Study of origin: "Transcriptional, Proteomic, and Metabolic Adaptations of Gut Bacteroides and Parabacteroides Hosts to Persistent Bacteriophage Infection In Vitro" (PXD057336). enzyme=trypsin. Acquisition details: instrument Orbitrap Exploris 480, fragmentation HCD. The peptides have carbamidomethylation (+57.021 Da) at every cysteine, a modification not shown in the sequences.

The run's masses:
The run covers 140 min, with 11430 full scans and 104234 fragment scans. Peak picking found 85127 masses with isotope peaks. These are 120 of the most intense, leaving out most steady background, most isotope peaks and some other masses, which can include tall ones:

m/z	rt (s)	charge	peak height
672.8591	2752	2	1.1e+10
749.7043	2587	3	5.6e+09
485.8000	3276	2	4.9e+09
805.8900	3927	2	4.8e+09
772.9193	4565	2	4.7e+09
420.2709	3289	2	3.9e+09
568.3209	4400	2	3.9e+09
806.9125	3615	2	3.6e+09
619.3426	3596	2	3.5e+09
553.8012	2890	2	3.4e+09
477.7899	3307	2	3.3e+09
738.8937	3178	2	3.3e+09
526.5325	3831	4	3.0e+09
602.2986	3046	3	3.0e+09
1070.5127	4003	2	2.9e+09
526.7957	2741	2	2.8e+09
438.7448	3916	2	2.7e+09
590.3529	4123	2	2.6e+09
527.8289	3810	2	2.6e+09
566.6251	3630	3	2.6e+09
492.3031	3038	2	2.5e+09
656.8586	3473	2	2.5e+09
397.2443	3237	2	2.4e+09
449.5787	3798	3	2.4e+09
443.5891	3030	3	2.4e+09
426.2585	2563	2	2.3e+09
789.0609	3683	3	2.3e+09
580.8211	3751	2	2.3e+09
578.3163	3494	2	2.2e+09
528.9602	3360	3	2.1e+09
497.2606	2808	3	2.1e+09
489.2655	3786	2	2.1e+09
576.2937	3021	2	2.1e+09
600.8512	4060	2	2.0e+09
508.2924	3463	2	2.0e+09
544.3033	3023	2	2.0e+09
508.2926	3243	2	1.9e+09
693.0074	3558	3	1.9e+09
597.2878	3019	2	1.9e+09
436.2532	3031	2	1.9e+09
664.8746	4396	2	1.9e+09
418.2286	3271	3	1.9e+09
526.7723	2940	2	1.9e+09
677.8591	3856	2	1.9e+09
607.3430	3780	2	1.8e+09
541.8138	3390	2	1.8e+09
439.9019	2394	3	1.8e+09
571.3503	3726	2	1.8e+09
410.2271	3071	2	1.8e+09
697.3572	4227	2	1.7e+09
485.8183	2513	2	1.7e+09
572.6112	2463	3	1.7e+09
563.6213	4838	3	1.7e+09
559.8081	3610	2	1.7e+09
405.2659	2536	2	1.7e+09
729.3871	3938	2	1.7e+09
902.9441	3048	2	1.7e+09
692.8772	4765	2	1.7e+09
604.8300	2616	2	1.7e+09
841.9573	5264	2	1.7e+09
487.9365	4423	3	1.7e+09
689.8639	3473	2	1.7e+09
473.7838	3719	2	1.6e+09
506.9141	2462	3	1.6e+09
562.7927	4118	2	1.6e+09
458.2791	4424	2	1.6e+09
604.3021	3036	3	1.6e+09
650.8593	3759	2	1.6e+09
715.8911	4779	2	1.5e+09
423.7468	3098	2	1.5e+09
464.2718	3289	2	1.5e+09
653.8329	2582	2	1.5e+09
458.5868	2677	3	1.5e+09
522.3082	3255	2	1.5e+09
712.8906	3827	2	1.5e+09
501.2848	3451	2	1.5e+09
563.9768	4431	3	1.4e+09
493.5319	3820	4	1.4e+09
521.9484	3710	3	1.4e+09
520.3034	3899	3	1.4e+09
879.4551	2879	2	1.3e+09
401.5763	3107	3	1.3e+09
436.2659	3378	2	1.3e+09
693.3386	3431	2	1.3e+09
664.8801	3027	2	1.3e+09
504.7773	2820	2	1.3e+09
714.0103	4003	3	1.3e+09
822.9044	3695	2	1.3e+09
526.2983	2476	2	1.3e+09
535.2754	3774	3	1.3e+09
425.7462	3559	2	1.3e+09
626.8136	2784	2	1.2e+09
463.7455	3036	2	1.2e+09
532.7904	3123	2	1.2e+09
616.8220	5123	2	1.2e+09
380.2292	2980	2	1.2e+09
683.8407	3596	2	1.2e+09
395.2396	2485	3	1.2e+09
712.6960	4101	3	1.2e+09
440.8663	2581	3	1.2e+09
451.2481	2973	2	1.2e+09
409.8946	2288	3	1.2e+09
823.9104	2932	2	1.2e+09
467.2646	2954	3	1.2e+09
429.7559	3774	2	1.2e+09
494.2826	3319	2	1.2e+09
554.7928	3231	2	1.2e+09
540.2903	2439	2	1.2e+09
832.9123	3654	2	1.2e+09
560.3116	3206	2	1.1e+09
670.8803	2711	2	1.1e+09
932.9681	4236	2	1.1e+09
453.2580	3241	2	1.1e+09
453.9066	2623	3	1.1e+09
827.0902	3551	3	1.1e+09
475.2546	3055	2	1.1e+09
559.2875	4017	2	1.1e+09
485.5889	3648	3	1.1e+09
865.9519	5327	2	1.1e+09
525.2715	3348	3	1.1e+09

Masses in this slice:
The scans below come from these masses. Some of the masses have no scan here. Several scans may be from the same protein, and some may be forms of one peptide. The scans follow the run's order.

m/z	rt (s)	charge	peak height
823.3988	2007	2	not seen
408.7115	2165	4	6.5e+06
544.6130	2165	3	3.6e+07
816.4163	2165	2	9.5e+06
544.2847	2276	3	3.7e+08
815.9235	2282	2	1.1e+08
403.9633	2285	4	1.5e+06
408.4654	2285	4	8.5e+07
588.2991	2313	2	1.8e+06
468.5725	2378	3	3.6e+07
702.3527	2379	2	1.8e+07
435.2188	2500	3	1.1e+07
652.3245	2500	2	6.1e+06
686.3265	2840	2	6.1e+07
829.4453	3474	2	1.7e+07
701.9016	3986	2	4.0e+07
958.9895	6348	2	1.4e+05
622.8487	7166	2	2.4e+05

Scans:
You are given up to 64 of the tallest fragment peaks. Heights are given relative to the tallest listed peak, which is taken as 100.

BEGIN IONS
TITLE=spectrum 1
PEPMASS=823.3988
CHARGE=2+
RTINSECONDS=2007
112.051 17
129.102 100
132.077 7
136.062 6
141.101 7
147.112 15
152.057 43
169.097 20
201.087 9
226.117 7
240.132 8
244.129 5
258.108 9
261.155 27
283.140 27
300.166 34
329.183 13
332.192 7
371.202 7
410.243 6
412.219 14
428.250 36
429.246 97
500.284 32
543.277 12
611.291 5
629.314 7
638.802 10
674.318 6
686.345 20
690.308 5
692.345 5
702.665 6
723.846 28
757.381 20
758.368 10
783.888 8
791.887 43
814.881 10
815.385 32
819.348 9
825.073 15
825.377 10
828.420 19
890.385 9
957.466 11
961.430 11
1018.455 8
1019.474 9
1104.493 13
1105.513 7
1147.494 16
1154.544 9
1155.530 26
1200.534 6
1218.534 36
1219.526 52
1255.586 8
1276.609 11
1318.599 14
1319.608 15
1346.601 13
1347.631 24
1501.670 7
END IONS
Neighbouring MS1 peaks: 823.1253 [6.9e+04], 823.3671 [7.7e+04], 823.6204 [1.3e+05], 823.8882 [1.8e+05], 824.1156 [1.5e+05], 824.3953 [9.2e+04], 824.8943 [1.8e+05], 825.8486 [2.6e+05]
Putative IDs:
- AEKIDMEAAGEAPANK picked at isotope +1 (prob. 0.99)
Protein: Small ribosomal subunit protein uS2 (rpsB, Q8A0Z4, Bacteroides thetaiotaomicron)
Ion assignments: 147.112 (y1 +K), 261.155 (y2 +N), 332.192 (y3 +A), 429.246 (y4 +P), 500.284 (y5 +A), 686.345 (y7 +GE), 757.381 (y8 +A), 828.420 (y9 +A), 957.466 (y10 +E), 201.087 (b2 +AE), 329.183 (b3 +K), 129.102 (y1-H2O), 244.129 (y2-NH3), 412.219 (y4-NH3), 240.132 (internal-APA), 258.108 (internal-AGE), 283.140 (internal-PAN)

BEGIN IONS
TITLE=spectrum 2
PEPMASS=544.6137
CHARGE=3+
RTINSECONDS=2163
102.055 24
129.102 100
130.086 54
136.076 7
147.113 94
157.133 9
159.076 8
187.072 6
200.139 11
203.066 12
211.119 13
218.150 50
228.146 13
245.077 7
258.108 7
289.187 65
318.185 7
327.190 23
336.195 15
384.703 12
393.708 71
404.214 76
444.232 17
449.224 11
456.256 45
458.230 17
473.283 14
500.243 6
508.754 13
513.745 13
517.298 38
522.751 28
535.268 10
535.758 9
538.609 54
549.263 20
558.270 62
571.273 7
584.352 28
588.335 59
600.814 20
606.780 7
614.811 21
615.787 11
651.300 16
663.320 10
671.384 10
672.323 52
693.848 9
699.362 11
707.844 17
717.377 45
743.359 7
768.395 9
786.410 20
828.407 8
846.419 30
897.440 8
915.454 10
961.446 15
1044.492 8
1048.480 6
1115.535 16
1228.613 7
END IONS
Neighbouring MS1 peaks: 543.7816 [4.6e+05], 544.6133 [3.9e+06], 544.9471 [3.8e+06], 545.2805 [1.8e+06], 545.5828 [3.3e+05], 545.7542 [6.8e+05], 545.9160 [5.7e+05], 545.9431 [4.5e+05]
Putative IDs:
- ARLDKSDEEAIN[Deamidated]AAK (prob. 0.99)
Protein: Small ribosomal subunit protein uS2 (rpsB, Q8A0Z4, Bacteroides thetaiotaomicron)
Ion assignments: 147.113 (y1 +K), 218.150 (y2 +A), 289.187 (y3 +A), 404.214 (y4 +N[Deamidated]), 517.298 (y5 +I), 588.335 (y6 +A), 717.377 (y7 +E), 846.419 (y8 +E), 961.446 (y9 +D), 1048.480 (y10 +S), 228.146 (b2 +AR), 456.256 (b4 +LD), 584.352 (b5 +K), 671.384 (b6 +S), 336.195 (b6++), 786.410 (b7 +D), 393.708 (b7++), 915.454 (b8 +E), 458.230 (b8++), 1044.492 (b9 +E), 522.751 (b9++), 1115.535 (b10 +A), 558.270 (b10++), 1228.613 (b11 +I), 614.811 (b11++), 672.323 (b12++ +N[Deamidated]), 707.844 (b13++ +A), 743.359 (b14++ +A), 129.102 (y1-H2O), 130.086 (y1-NH3), 200.139 (y2-H2O), 699.362 (y7-H2O), 828.407 (y8-H2O), 211.119 (b2-NH3), 327.190 (b6-H2O++), 768.395 (b7-H2O), 384.703 (b7-H2O++), 897.440 (b8-H2O), 449.224 (b8-H2O++), 513.745 (b9-H2O++), 549.263 (b10-H2O++), 663.320 (b12-H2O++), 538.609 (p-H2O+++), 159.076 (internal-N[Deamidated]A-CO), 187.072 (internal-N[Deamidated]A), 203.066 (internal-SD), 245.077 (internal-DE), 258.108 (internal-N[Deamidated]AA), 102.055 (Imm-E)

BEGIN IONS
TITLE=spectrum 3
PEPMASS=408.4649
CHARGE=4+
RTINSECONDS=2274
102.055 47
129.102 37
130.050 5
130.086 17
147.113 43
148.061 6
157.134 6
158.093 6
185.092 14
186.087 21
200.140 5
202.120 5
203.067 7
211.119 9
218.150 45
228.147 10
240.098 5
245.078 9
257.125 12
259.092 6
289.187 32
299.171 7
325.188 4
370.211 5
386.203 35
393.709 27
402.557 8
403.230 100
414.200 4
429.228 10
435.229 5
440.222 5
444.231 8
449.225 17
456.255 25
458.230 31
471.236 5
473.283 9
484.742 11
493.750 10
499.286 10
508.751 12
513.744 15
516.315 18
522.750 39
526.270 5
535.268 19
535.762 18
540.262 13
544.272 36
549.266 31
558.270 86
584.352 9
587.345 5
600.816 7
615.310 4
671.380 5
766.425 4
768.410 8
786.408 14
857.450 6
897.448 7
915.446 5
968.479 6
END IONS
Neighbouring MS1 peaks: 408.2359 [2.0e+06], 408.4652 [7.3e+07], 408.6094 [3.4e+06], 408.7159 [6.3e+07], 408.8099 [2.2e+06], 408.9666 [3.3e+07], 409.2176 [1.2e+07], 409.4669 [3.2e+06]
Against scan 2, the neutral mass is about 0.99 Da lighter. Recurring here: that scan's b7++, b8, b8++, b9++, b10++, y1, y2 and y3. Moved by the same mass: scan 2's y4 to 403.230, y5 to 516.315, y6 to 587.345.
Putative IDs:
- ARLDKSDEEAINAAK (prob. 0.99)
Protein: Small ribosomal subunit protein uS2 (rpsB, Q8A0Z4, Bacteroides thetaiotaomicron)
Ion assignments: 147.113 (y1 +K), 218.150 (y2 +A), 289.187 (y3 +A), 403.230 (y4 +N), 202.120 (y4++), 516.315 (y5 +I), 587.345 (y6 +A), 228.147 (b2 +AR), 456.255 (b4 +LD), 584.352 (b5 +K), 671.380 (b6 +S), 786.408 (b7 +D), 393.709 (b7++), 915.446 (b8 +E), 458.230 (b8++), 522.750 (b9++ +E), 558.270 (b10++ +A), 129.102 (y1-H2O), 130.086 (y1-NH3), 200.140 (y2-H2O), 386.203 (y4-NH3), 499.286 (y5-NH3), 211.119 (b2-NH3), 897.448 (b8-H2O), 449.225 (b8-H2O++), 513.744 (b9-H2O++), 549.266 (b10-H2O++), 158.093 (internal-NA-CO), 186.087 (internal-NA), 203.067 (internal-SD), 245.078 (internal-DE), 257.125 (internal-NAA), 259.092 (internal-EE), 299.171 (internal-AIN), 370.211 (internal-AINA), 102.055 (Imm-E)

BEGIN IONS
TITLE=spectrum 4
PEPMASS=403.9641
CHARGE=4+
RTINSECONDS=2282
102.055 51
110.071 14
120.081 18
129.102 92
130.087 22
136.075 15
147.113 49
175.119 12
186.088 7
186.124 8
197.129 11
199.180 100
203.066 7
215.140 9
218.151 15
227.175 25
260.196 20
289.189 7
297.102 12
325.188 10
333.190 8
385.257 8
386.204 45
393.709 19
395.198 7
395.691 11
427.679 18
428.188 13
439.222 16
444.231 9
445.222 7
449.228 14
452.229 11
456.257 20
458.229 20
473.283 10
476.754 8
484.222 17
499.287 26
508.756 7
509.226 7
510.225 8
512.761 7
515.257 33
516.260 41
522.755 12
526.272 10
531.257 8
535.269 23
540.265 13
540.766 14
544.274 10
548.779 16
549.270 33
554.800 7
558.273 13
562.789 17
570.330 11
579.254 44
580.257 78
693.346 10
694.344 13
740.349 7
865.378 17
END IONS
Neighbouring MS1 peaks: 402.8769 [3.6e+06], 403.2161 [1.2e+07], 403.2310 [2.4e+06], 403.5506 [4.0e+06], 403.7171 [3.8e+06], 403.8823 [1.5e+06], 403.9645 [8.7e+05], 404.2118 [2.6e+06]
Putative IDs: unidentified

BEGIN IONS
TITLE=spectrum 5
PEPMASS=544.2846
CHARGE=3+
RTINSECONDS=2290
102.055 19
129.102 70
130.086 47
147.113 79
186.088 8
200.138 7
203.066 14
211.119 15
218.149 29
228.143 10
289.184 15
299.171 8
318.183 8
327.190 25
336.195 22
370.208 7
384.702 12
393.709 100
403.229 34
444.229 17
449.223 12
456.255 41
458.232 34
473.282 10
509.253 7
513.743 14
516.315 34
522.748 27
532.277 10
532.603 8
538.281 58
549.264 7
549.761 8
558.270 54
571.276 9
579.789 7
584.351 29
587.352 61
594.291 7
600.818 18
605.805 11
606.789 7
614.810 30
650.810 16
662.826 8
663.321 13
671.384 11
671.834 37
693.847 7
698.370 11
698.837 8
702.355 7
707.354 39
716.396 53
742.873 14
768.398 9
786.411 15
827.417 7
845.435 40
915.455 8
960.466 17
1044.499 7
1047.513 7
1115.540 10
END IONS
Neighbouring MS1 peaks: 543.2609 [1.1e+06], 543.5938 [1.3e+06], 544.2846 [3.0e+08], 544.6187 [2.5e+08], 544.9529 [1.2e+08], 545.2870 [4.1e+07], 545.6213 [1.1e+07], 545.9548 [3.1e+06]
Same neutral mass as scan 3, in a different charge state and at about the same time. Recurring here: scan 3's b9++, b10++, y1, y2, y3, y4, y5 and y6.
Putative IDs:
- ARLDKSDEEAINAAK (prob. 0.99)
Protein: Small ribosomal subunit protein uS2 (rpsB, Q8A0Z4, Bacteroides thetaiotaomicron)
Ion assignments: 147.113 (y1 +K), 218.149 (y2 +A), 289.184 (y3 +A), 403.229 (y4 +N), 516.315 (y5 +I), 587.352 (y6 +A), 716.396 (y7 +E), 845.435 (y8 +E), 960.466 (y9 +D), 702.355 (y13++), 228.143 (b2 +AR), 456.255 (b4 +LD), 584.351 (b5 +K), 671.384 (b6 +S), 336.195 (b6++), 786.411 (b7 +D), 393.709 (b7++), 915.455 (b8 +E), 458.232 (b8++), 1044.499 (b9 +E), 522.748 (b9++), 1115.540 (b10 +A), 558.270 (b10++), 614.810 (b11++ +I), 671.834 (b12++ +N), 707.354 (b13++ +A), 742.873 (b14++ +A), 129.102 (y1-H2O), 130.086 (y1-NH3), 200.138 (y2-H2O), 827.417 (y8-H2O), 579.789 (y11-NH3++), 693.847 (y13-NH3++), 211.119 (b2-NH3), 327.190 (b6-H2O++), 768.398 (b7-H2O), 384.702 (b7-H2O++), 449.223 (b8-H2O++), 513.743 (b9-H2O++), 549.264 (b10-H2O++), 549.761 (b10-NH3++), 605.805 (b11-H2O++), 662.826 (b12-H2O++), 663.321 (b12-NH3++), 698.837 (b13-NH3++), 538.281 (p-H2O+++), 186.088 (internal-NA), 203.066 (internal-SD), 299.171 (internal-AIN), 370.208 (internal-AINA), 102.055 (Imm-E)

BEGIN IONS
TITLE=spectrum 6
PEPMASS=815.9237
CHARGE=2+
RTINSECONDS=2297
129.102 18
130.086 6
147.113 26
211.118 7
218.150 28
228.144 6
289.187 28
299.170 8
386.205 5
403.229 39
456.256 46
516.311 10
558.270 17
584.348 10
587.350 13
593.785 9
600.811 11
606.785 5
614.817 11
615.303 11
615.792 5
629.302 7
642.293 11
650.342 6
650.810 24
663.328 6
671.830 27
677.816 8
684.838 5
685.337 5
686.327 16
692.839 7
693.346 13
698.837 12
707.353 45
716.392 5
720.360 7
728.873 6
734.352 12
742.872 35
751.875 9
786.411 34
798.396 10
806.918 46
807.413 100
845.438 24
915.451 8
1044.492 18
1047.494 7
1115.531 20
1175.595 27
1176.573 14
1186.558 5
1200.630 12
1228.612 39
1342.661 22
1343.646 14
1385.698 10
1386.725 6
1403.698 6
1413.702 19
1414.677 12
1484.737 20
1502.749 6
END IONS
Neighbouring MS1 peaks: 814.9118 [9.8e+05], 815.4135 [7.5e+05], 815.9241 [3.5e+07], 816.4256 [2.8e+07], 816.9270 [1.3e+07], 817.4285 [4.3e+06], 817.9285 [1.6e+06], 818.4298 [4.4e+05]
Same neutral mass as scan 5, at another charge and at about the same time. The peaks in common include that scan's y1, y2, y3, y4, y5, y6, y7 and y8.
Putative IDs:
- ARLDKSDEEAINAAK (prob. 0.99)
Protein: Small ribosomal subunit protein uS2 (rpsB, Q8A0Z4, Bacteroides thetaiotaomicron)
Ion assignments: 147.113 (y1 +K), 218.150 (y2 +A), 289.187 (y3 +A), 403.229 (y4 +N), 516.311 (y5 +I), 587.350 (y6 +A), 716.392 (y7 +E), 845.438 (y8 +E), 1047.494 (y10 +SD), 1175.595 (y11 +K), 1403.698 (y13 +LD), 228.144 (b2 +AR), 456.256 (b4 +LD), 584.348 (b5 +K), 786.411 (b7 +SD), 915.451 (b8 +E), 1044.492 (b9 +E), 1115.531 (b10 +A), 558.270 (b10++), 1228.612 (b11 +I), 614.817 (b11++), 1342.661 (b12 +N), 671.830 (b12++), 1413.702 (b13 +A), 707.353 (b13++), 1484.737 (b14 +A), 742.872 (b14++), 129.102 (y1-H2O), 130.086 (y1-NH3), 386.205 (y4-NH3), 1385.698 (y13-H2O), 693.346 (y13-H2O++), 211.118 (b2-NH3), 663.328 (b12-NH3++), 698.837 (b13-NH3++), 734.352 (b14-NH3++), 806.918 (p-H2O++), 807.413 (p-NH3++), 299.170 (internal-AIN)

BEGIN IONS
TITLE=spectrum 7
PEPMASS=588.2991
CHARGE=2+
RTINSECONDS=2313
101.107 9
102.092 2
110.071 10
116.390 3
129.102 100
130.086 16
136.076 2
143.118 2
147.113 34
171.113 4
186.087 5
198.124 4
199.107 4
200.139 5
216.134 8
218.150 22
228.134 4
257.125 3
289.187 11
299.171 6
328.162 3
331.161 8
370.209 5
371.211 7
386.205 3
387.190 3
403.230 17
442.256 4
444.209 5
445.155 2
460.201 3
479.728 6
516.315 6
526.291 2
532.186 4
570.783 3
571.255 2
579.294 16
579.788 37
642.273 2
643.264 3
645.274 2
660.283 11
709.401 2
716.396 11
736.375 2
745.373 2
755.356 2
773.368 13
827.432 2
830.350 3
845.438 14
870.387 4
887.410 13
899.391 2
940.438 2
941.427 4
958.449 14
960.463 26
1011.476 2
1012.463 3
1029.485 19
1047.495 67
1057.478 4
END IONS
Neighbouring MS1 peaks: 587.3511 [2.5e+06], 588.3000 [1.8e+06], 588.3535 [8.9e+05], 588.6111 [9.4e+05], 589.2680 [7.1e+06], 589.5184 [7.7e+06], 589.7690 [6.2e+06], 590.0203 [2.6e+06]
Compared with scan 3, the neutral mass is about 455.25 Da lighter. The peaks in common include that scan's y1, y2, y3, y4 and y5. Moved by the same mass: scan 3's b6 to 216.134 (b2 here), b7 to 331.161 (b3 here), b8 to 460.201 (b4 here).
Putative IDs:
- KSDEEAINAAK (prob. 0.99)
Protein: Small ribosomal subunit protein uS2 (rpsB, Q8A0Z4, Bacteroides thetaiotaomicron)
Ion assignments: 147.113 (y1 +K), 218.150 (y2 +A), 289.187 (y3 +A), 403.230 (y4 +N), 516.315 (y5 +I), 716.396 (y7 +EA), 845.438 (y8 +E), 960.463 (y9 +D), 1047.495 (y10 +S), 216.134 (b2 +KS), 331.161 (b3 +D), 460.201 (b4 +E), 660.283 (b6 +EA), 773.368 (b7 +I), 387.190 (b7++), 887.410 (b8 +N), 444.209 (b8++), 958.449 (b9 +A), 479.728 (b9++), 1029.485 (b10 +A), 129.102 (y1-H2O), 130.086 (y1-NH3), 200.139 (y2-H2O), 386.205 (y4-NH3), 827.432 (y8-H2O), 198.124 (b2-H2O), 199.107 (b2-NH3), 642.273 (b6-H2O), 643.264 (b6-NH3), 755.356 (b7-H2O), 870.387 (b8-NH3), 940.438 (b9-H2O), 941.427 (b9-NH3), 1011.476 (b10-H2O), 1012.463 (b10-NH3), 101.107 (a1), 745.373 (a7), 579.294 (p-H2O++), 579.788 (p-NH3++), 186.087 (internal-NA), 228.134 (internal-IN), 257.125 (internal-NAA), 299.171 (internal-AIN), 370.209 (internal-AINA), 445.155 (internal-DEEA)

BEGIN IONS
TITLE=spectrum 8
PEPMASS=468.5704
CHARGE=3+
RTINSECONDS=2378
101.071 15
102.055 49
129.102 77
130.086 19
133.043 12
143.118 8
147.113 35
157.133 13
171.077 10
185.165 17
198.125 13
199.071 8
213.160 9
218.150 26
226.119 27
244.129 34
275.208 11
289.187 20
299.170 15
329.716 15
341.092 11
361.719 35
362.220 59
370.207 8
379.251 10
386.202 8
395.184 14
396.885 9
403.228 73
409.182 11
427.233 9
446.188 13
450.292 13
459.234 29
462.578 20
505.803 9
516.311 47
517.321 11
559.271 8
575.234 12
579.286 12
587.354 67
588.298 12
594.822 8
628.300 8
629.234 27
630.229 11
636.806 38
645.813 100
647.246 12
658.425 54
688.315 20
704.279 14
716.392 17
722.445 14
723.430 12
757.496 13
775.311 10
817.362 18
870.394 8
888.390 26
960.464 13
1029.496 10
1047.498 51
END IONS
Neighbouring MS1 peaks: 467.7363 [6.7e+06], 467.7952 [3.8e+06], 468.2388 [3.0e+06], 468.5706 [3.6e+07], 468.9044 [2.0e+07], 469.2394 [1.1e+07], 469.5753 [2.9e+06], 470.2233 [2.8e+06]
Relative to scan 3, the neutral mass is about 227.14 Da lighter. The peaks in common include that scan's y1, y2, y3, y4, y5 and y6. Moved by the same mass, divided by the ion's charge: scan 3's b7 to 559.271 (b5 here), b8 to 688.315 (b6 here), b9++ to 409.182 (b7++ here).
Putative IDs:
- LDKSDEEAINAAK (prob. 0.99)
Protein: Small ribosomal subunit protein uS2 (rpsB, Q8A0Z4, Bacteroides thetaiotaomicron)
Ion assignments: 147.113 (y1 +K), 218.150 (y2 +A), 289.187 (y3 +A), 403.228 (y4 +N), 516.311 (y5 +I), 587.354 (y6 +A), 716.392 (y7 +E), 960.464 (y9 +DE), 1047.498 (y10 +S), 588.298 (y11++ +K), 645.813 (y12++ +D), 559.271 (b5), 688.315 (b6 +E), 817.362 (b7 +E), 409.182 (b7++), 888.390 (b8 +A), 129.102 (y1-H2O), 130.086 (y1-NH3), 386.202 (y4-NH3), 1029.496 (y10-H2O), 579.286 (y11-H2O++), 636.806 (y12-H2O++), 870.394 (b8-H2O), 244.129 (internal-DK), 299.170 (internal-AIN), 370.207 (internal-AINA), 446.188 (internal-DKSD), 102.055 (Imm-E)

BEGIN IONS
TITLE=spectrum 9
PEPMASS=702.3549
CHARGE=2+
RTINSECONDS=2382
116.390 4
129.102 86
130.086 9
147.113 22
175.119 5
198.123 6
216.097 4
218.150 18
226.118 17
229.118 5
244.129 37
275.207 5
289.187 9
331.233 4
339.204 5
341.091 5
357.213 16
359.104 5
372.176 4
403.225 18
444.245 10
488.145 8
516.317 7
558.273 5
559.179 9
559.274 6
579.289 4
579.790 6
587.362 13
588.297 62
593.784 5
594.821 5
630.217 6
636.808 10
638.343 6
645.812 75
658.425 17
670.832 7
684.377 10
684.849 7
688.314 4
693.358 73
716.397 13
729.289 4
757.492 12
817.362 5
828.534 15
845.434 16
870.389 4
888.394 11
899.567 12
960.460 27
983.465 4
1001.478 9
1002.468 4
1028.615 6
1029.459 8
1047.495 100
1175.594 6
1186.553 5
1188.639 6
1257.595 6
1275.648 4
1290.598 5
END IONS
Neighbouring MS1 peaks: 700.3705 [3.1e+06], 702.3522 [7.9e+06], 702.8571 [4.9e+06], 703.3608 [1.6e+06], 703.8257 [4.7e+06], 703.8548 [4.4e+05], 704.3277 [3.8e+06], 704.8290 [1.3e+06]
Same neutral mass as scan 8, at another charge and at about the same time. Recurring here: scan 8's y3, y4, y5, y7, y9, y10, y11++ and y12++.
Putative IDs:
- LDKSDEEAINAAK (prob. 0.99)
Protein: Small ribosomal subunit protein uS2 (rpsB, Q8A0Z4, Bacteroides thetaiotaomicron)
Ion assignments: 147.113 (y1 +K), 218.150 (y2 +A), 289.187 (y3 +A), 403.225 (y4 +N), 516.317 (y5 +I), 716.397 (y7 +EA), 845.434 (y8 +E), 960.460 (y9 +D), 1047.495 (y10 +S), 1175.594 (y11 +K), 588.297 (y11++), 1290.598 (y12 +D), 645.812 (y12++), 229.118 (b2 +LD), 357.213 (b3 +K), 444.245 (b4 +S), 559.274 (b5 +D), 688.314 (b6 +E), 817.362 (b7 +E), 888.394 (b8 +A), 1001.478 (b9 +I), 558.273 (b10++ +N), 1186.553 (b11 +A), 593.784 (b11++), 1257.595 (b12 +A), 129.102 (y1-H2O), 130.086 (y1-NH3), 579.289 (y11-H2O++), 579.790 (y11-NH3++), 636.808 (y12-H2O++), 339.204 (b3-H2O), 870.389 (b8-H2O), 983.465 (b9-H2O), 693.358 (p-H2O++), 244.129 (internal-DK)
Probable co-eluting peptide: QSCEAAVAAIQKK/2 at m/z 702.37, with 216.097 (b2), 275.207 (y2), 658.425 (y6), 757.492 (y7), 828.534 (y8), 899.567 (y9), 1028.615 (y10), 1188.639 (y11)

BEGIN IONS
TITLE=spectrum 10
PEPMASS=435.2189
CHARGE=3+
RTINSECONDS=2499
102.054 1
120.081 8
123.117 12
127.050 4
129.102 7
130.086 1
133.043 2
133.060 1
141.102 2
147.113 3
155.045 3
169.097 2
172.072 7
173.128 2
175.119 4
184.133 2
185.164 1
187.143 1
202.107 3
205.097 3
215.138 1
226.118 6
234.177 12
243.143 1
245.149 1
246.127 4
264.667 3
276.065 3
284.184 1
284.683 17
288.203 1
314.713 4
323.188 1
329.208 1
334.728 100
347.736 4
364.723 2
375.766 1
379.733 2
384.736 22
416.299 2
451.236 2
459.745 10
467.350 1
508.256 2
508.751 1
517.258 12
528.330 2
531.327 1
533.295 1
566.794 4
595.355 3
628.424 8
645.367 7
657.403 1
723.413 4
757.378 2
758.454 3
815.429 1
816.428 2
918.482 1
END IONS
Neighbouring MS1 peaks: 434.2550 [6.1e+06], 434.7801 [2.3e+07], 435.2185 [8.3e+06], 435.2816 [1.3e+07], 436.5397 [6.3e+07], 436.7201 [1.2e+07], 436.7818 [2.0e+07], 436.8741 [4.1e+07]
Putative IDs:
- GNVDCINDKLR (prob. 0.99)
Protein: Ferrienterobactin receptor (fepA_3, A0A6N2UI04, Bacteroides intestinalis)
Ion assignments: 175.119 (y1 +R), 288.203 (y2 +L), 416.299 (y3 +K), 531.327 (y4 +D), 645.367 (y5 +N), 323.188 (y5++), 758.454 (y6 +I), 379.733 (y6++), 918.482 (y7 +C), 459.745 (y7++), 517.258 (y8++ +D), 566.794 (y9++ +V), 172.072 (b2 +GN), 451.236 (y7-NH3++), 508.256 (y8-H2O++), 508.751 (y8-NH3++), 155.045 (b2-NH3), 243.143 (a3), 133.043 (Imm-C(cam))

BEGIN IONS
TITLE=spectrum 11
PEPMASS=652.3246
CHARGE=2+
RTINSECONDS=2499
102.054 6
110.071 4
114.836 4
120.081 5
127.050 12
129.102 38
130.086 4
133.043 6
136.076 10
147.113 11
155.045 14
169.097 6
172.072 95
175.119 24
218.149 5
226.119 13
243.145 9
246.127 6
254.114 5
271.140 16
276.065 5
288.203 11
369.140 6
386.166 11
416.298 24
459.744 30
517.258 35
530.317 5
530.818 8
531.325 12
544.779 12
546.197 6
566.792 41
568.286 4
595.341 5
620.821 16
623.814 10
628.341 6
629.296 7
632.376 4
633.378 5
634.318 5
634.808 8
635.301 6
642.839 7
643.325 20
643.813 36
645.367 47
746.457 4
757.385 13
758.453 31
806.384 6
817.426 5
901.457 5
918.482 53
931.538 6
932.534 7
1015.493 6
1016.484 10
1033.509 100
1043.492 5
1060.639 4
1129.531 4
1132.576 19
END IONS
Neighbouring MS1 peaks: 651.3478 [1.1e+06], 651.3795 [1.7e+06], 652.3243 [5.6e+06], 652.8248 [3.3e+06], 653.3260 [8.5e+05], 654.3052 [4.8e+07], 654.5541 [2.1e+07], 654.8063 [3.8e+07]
Same neutral mass as scan 10, in a different charge state and at about the same time. Recurring here: that scan's y3, y4, y5, y6, y7, y7++, y8++ and y9++.
Putative IDs:
- GNVDCINDKLR (prob. 0.99)
Protein: Ferrienterobactin receptor (fepA_3, A0A6N2UI04, Bacteroides intestinalis)
Ion assignments: 175.119 (y1 +R), 288.203 (y2 +L), 416.298 (y3 +K), 531.325 (y4 +D), 645.367 (y5 +N), 758.453 (y6 +I), 918.482 (y7 +C), 459.744 (y7++), 1033.509 (y8 +D), 517.258 (y8++), 1132.576 (y9 +V), 566.792 (y9++), 623.814 (y10++ +N), 172.072 (b2 +GN), 271.140 (b3 +V), 386.166 (b4 +D), 546.197 (b5 +C), 1129.531 (b10), 628.341 (y5-NH3), 901.457 (y7-NH3), 1015.493 (y8-H2O), 1016.484 (y8-NH3), 155.045 (b2-NH3), 254.114 (b3-NH3), 369.140 (b4-NH3), 243.145 (a3), 643.325 (p-H2O++), 643.813 (p-NH3++), 276.065 (internal-DC), 133.043 (Imm-C(cam))

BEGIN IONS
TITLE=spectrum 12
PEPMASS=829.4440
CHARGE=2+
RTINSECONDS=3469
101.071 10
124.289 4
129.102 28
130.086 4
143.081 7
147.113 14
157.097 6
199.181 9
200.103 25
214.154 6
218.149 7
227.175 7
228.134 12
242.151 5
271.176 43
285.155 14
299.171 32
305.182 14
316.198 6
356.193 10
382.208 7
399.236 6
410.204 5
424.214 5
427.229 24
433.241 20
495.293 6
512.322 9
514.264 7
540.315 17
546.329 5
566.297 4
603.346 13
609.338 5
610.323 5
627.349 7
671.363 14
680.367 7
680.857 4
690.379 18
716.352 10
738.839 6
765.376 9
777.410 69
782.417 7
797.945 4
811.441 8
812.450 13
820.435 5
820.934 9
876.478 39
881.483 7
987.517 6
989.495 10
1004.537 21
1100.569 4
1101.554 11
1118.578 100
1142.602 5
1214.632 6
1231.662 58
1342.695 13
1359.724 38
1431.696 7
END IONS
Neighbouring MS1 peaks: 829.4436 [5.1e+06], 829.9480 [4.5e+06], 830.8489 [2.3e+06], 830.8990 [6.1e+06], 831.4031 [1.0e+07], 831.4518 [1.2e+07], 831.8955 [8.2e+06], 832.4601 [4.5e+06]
Putative IDs:
- AAGVQINQVSSGLGASAK (prob. 0.99)
Protein: Ferrienterobactin receptor (fepA_3, A0A6N2UI04, Bacteroides intestinalis)
Ion assignments: 147.113 (y1 +K), 218.149 (y2 +A), 305.182 (y3 +S), 433.241 (y5 +GA), 546.329 (y6 +L), 603.346 (y7 +G), 690.379 (y8 +S), 777.410 (y9 +S), 876.478 (y10 +V), 1004.537 (y11 +Q), 1118.578 (y12 +N), 1231.662 (y13 +I), 1359.724 (y14 +Q), 680.367 (y14++), 143.081 (b2 +AA), 200.103 (b3 +G), 299.171 (b4 +V), 427.229 (b5 +Q), 540.315 (b6 +I), 782.417 (b8 +NQ), 881.483 (b9 +V), 129.102 (y1-H2O), 130.086 (y1-NH3), 987.517 (y11-NH3), 1100.569 (y12-H2O), 1101.554 (y12-NH3), 1214.632 (y13-NH3), 1342.695 (y14-NH3), 671.363 (y14-H2O++), 410.204 (b5-NH3), 271.176 (a4), 399.236 (a5), 512.322 (a6), 820.435 (p-H2O++), 820.934 (p-NH3++), 157.097 (internal-GV), 214.154 (internal-QI-CO), 228.134 (internal-VQ), 242.151 (internal-QI), 285.155 (internal-GVQ), 356.193 (internal-QIN), 101.071 (Imm-Q)

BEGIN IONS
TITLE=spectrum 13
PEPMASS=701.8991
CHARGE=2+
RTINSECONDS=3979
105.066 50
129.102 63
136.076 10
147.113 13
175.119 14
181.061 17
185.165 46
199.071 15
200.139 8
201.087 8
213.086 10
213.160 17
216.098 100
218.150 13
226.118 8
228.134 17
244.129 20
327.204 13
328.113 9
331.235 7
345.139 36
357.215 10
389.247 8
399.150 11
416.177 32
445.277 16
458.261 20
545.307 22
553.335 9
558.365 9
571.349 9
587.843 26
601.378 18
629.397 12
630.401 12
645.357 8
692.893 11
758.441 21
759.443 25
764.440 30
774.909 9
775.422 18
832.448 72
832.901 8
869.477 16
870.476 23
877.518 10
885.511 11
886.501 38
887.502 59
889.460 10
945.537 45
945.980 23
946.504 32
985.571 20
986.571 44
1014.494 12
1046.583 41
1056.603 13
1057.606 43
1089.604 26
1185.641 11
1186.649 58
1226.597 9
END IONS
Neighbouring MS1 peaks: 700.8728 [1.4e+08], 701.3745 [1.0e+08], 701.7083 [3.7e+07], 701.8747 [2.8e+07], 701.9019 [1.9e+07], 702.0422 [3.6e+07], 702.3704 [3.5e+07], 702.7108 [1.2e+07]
Putative IDs:
- LDKTLGSIADLTR (prob. 0.99)
Protein: Small ribosomal subunit protein uS2 (rpsB, Q8A0Z4, Bacteroides thetaiotaomicron)
Ion assignments: 175.119 (y1 +R), 389.247 (y3 +LT), 832.448 (y8), 945.537 (y9 +L), 1046.583 (y10 +T), 587.843 (y11++ +K), 645.357 (y12++ +D), 357.215 (b3 +LDK), 458.261 (b4 +T), 571.349 (b5 +L), 553.335 (b5-H2O), 692.893 (p-H2O++)
Probable co-eluting peptide: SQEAVQEALNLAK/2 at m/z 700.87, with 147.113 (y1), 216.098 (b2), 218.150 (y2), 331.235 (y3), 345.139 (b3), 416.177 (b4), 445.277 (y4), 629.397 (y6), 758.441 (y7), 886.501 (y8), 985.571 (y9), 1056.603 (y10), 1185.641 (y11)

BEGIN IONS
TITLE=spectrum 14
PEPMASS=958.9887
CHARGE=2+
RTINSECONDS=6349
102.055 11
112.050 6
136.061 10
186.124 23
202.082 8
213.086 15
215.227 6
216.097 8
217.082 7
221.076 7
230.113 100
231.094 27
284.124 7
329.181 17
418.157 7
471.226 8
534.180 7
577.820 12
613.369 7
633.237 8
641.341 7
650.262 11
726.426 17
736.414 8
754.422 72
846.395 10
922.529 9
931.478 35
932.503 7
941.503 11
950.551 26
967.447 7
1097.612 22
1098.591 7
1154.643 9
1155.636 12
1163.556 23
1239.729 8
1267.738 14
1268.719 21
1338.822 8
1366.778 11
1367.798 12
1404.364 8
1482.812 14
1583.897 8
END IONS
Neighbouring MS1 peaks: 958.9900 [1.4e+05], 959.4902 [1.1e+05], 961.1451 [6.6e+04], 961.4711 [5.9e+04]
Putative IDs:
- EANRLGIPVFGIVDTNSD (prob. 0.99)
Protein: Small ribosomal subunit protein uS2 (rpsB, Q8A0Z4, Bacteroides thetaiotaomicron)
Ion assignments: 221.076 (y2 +SD), 650.262 (y6), 967.447 (y9 +FGI), 1163.556 (y11 +PV), 471.226 (b4), 641.341 (b6 +LG), 754.422 (b7 +I), 950.551 (b9 +PV), 1097.612 (b10 +F), 1154.643 (b11 +G), 577.820 (b11++), 1267.738 (b12 +I), 1366.778 (b13 +V), 418.157 (y4-H2O), 633.237 (y6-NH3), 736.414 (b7-H2O), 102.055 (a1), 726.426 (a7), 1239.729 (a12), 613.369 (internal-PVFGIV), 1155.636 (b11 isotope)

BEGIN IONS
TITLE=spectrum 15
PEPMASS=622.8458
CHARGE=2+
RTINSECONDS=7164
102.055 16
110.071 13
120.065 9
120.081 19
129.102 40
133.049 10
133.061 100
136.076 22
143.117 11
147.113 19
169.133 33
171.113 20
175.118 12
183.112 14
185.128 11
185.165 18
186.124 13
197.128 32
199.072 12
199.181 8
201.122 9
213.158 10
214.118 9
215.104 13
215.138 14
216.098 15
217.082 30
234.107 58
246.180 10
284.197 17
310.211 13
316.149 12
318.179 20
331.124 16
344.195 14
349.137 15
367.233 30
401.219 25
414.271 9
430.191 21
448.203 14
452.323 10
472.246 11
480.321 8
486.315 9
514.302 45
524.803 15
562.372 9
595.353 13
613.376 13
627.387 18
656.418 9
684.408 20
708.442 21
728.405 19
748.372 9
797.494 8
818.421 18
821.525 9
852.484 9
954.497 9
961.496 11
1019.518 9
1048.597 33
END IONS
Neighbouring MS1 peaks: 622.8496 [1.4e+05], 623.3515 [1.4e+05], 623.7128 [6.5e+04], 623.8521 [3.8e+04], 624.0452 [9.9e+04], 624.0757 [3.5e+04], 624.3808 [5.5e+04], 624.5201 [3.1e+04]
Putative IDs:
- LGIPVFGIVDTN (prob. 0.99)
Protein: Small ribosomal subunit protein uS2 (rpsB, Q8A0Z4, Bacteroides thetaiotaomicron)
Ion assignments: 133.061 (y1 +N), 234.107 (y2 +T), 349.137 (y3 +D), 448.203 (y4 +V), 961.496 (y9), 171.113 (b2 +LG), 284.197 (b3 +I), 480.321 (b5 +PV), 627.387 (b6 +F), 684.408 (b7 +G), 797.494 (b8 +I), 216.098 (y2-H2O), 217.082 (y2-NH3), 331.124 (y3-H2O), 430.191 (y4-H2O), 143.117 (a2), 452.323 (a5), 310.211 (internal-IPV), 316.149 (internal-VDT), 318.179 (internal-FGI), 344.195 (internal-PVF), 367.233 (internal-GIPV), 401.219 (internal-PVFG), 514.302 (internal-PVFGI), 120.081 (Imm-F)

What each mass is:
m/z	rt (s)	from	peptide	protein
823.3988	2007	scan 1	AEKIDMEAAGEAPANK picked at isotope +1	rpsB
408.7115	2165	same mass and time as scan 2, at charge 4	ARLDKSDEEAIN[Deamidated]AAK	rpsB
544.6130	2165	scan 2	ARLDKSDEEAIN[Deamidated]AAK	rpsB
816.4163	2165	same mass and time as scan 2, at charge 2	ARLDKSDEEAIN[Deamidated]AAK	rpsB
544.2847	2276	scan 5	ARLDKSDEEAINAAK	rpsB
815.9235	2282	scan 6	ARLDKSDEEAINAAK	rpsB
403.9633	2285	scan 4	no label	-
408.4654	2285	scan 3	ARLDKSDEEAINAAK	rpsB
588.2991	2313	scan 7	KSDEEAINAAK	rpsB
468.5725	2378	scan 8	LDKSDEEAINAAK	rpsB
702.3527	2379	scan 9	LDKSDEEAINAAK	rpsB
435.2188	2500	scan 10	GNVDCINDKLR	Ferrienterobactin receptor (A0A6N2UI04)
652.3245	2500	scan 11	GNVDCINDKLR	Ferrienterobactin receptor (A0A6N2UI04)
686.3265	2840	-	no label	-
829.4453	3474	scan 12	AAGVQINQVSSGLGASAK	Ferrienterobactin receptor (A0A6N2UI04)
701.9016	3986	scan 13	LDKTLGSIADLTR	rpsB
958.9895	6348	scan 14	EANRLGIPVFGIVDTNSD	rpsB
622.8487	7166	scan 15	LGIPVFGIVDTN	rpsB

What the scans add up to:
- Scans 1, 2, 3, 5, 6, 7, 8, 9, 13, 14 and 15: 7 peptides of Small ribosomal subunit protein uS2 (rpsB, Q8A0Z4, Bacteroides thetaiotaomicron). These scans cover residues 144-156, 175-192, 230-245 and 253-267 of its 278 residues.
- Scans 10, 11 and 12: 2 peptides of Ferrienterobactin receptor (fepA_3, A0A6N2UI04, Bacteroides intestinalis). These scans cover residues 175-192 and 500-510 of its 1045 residues.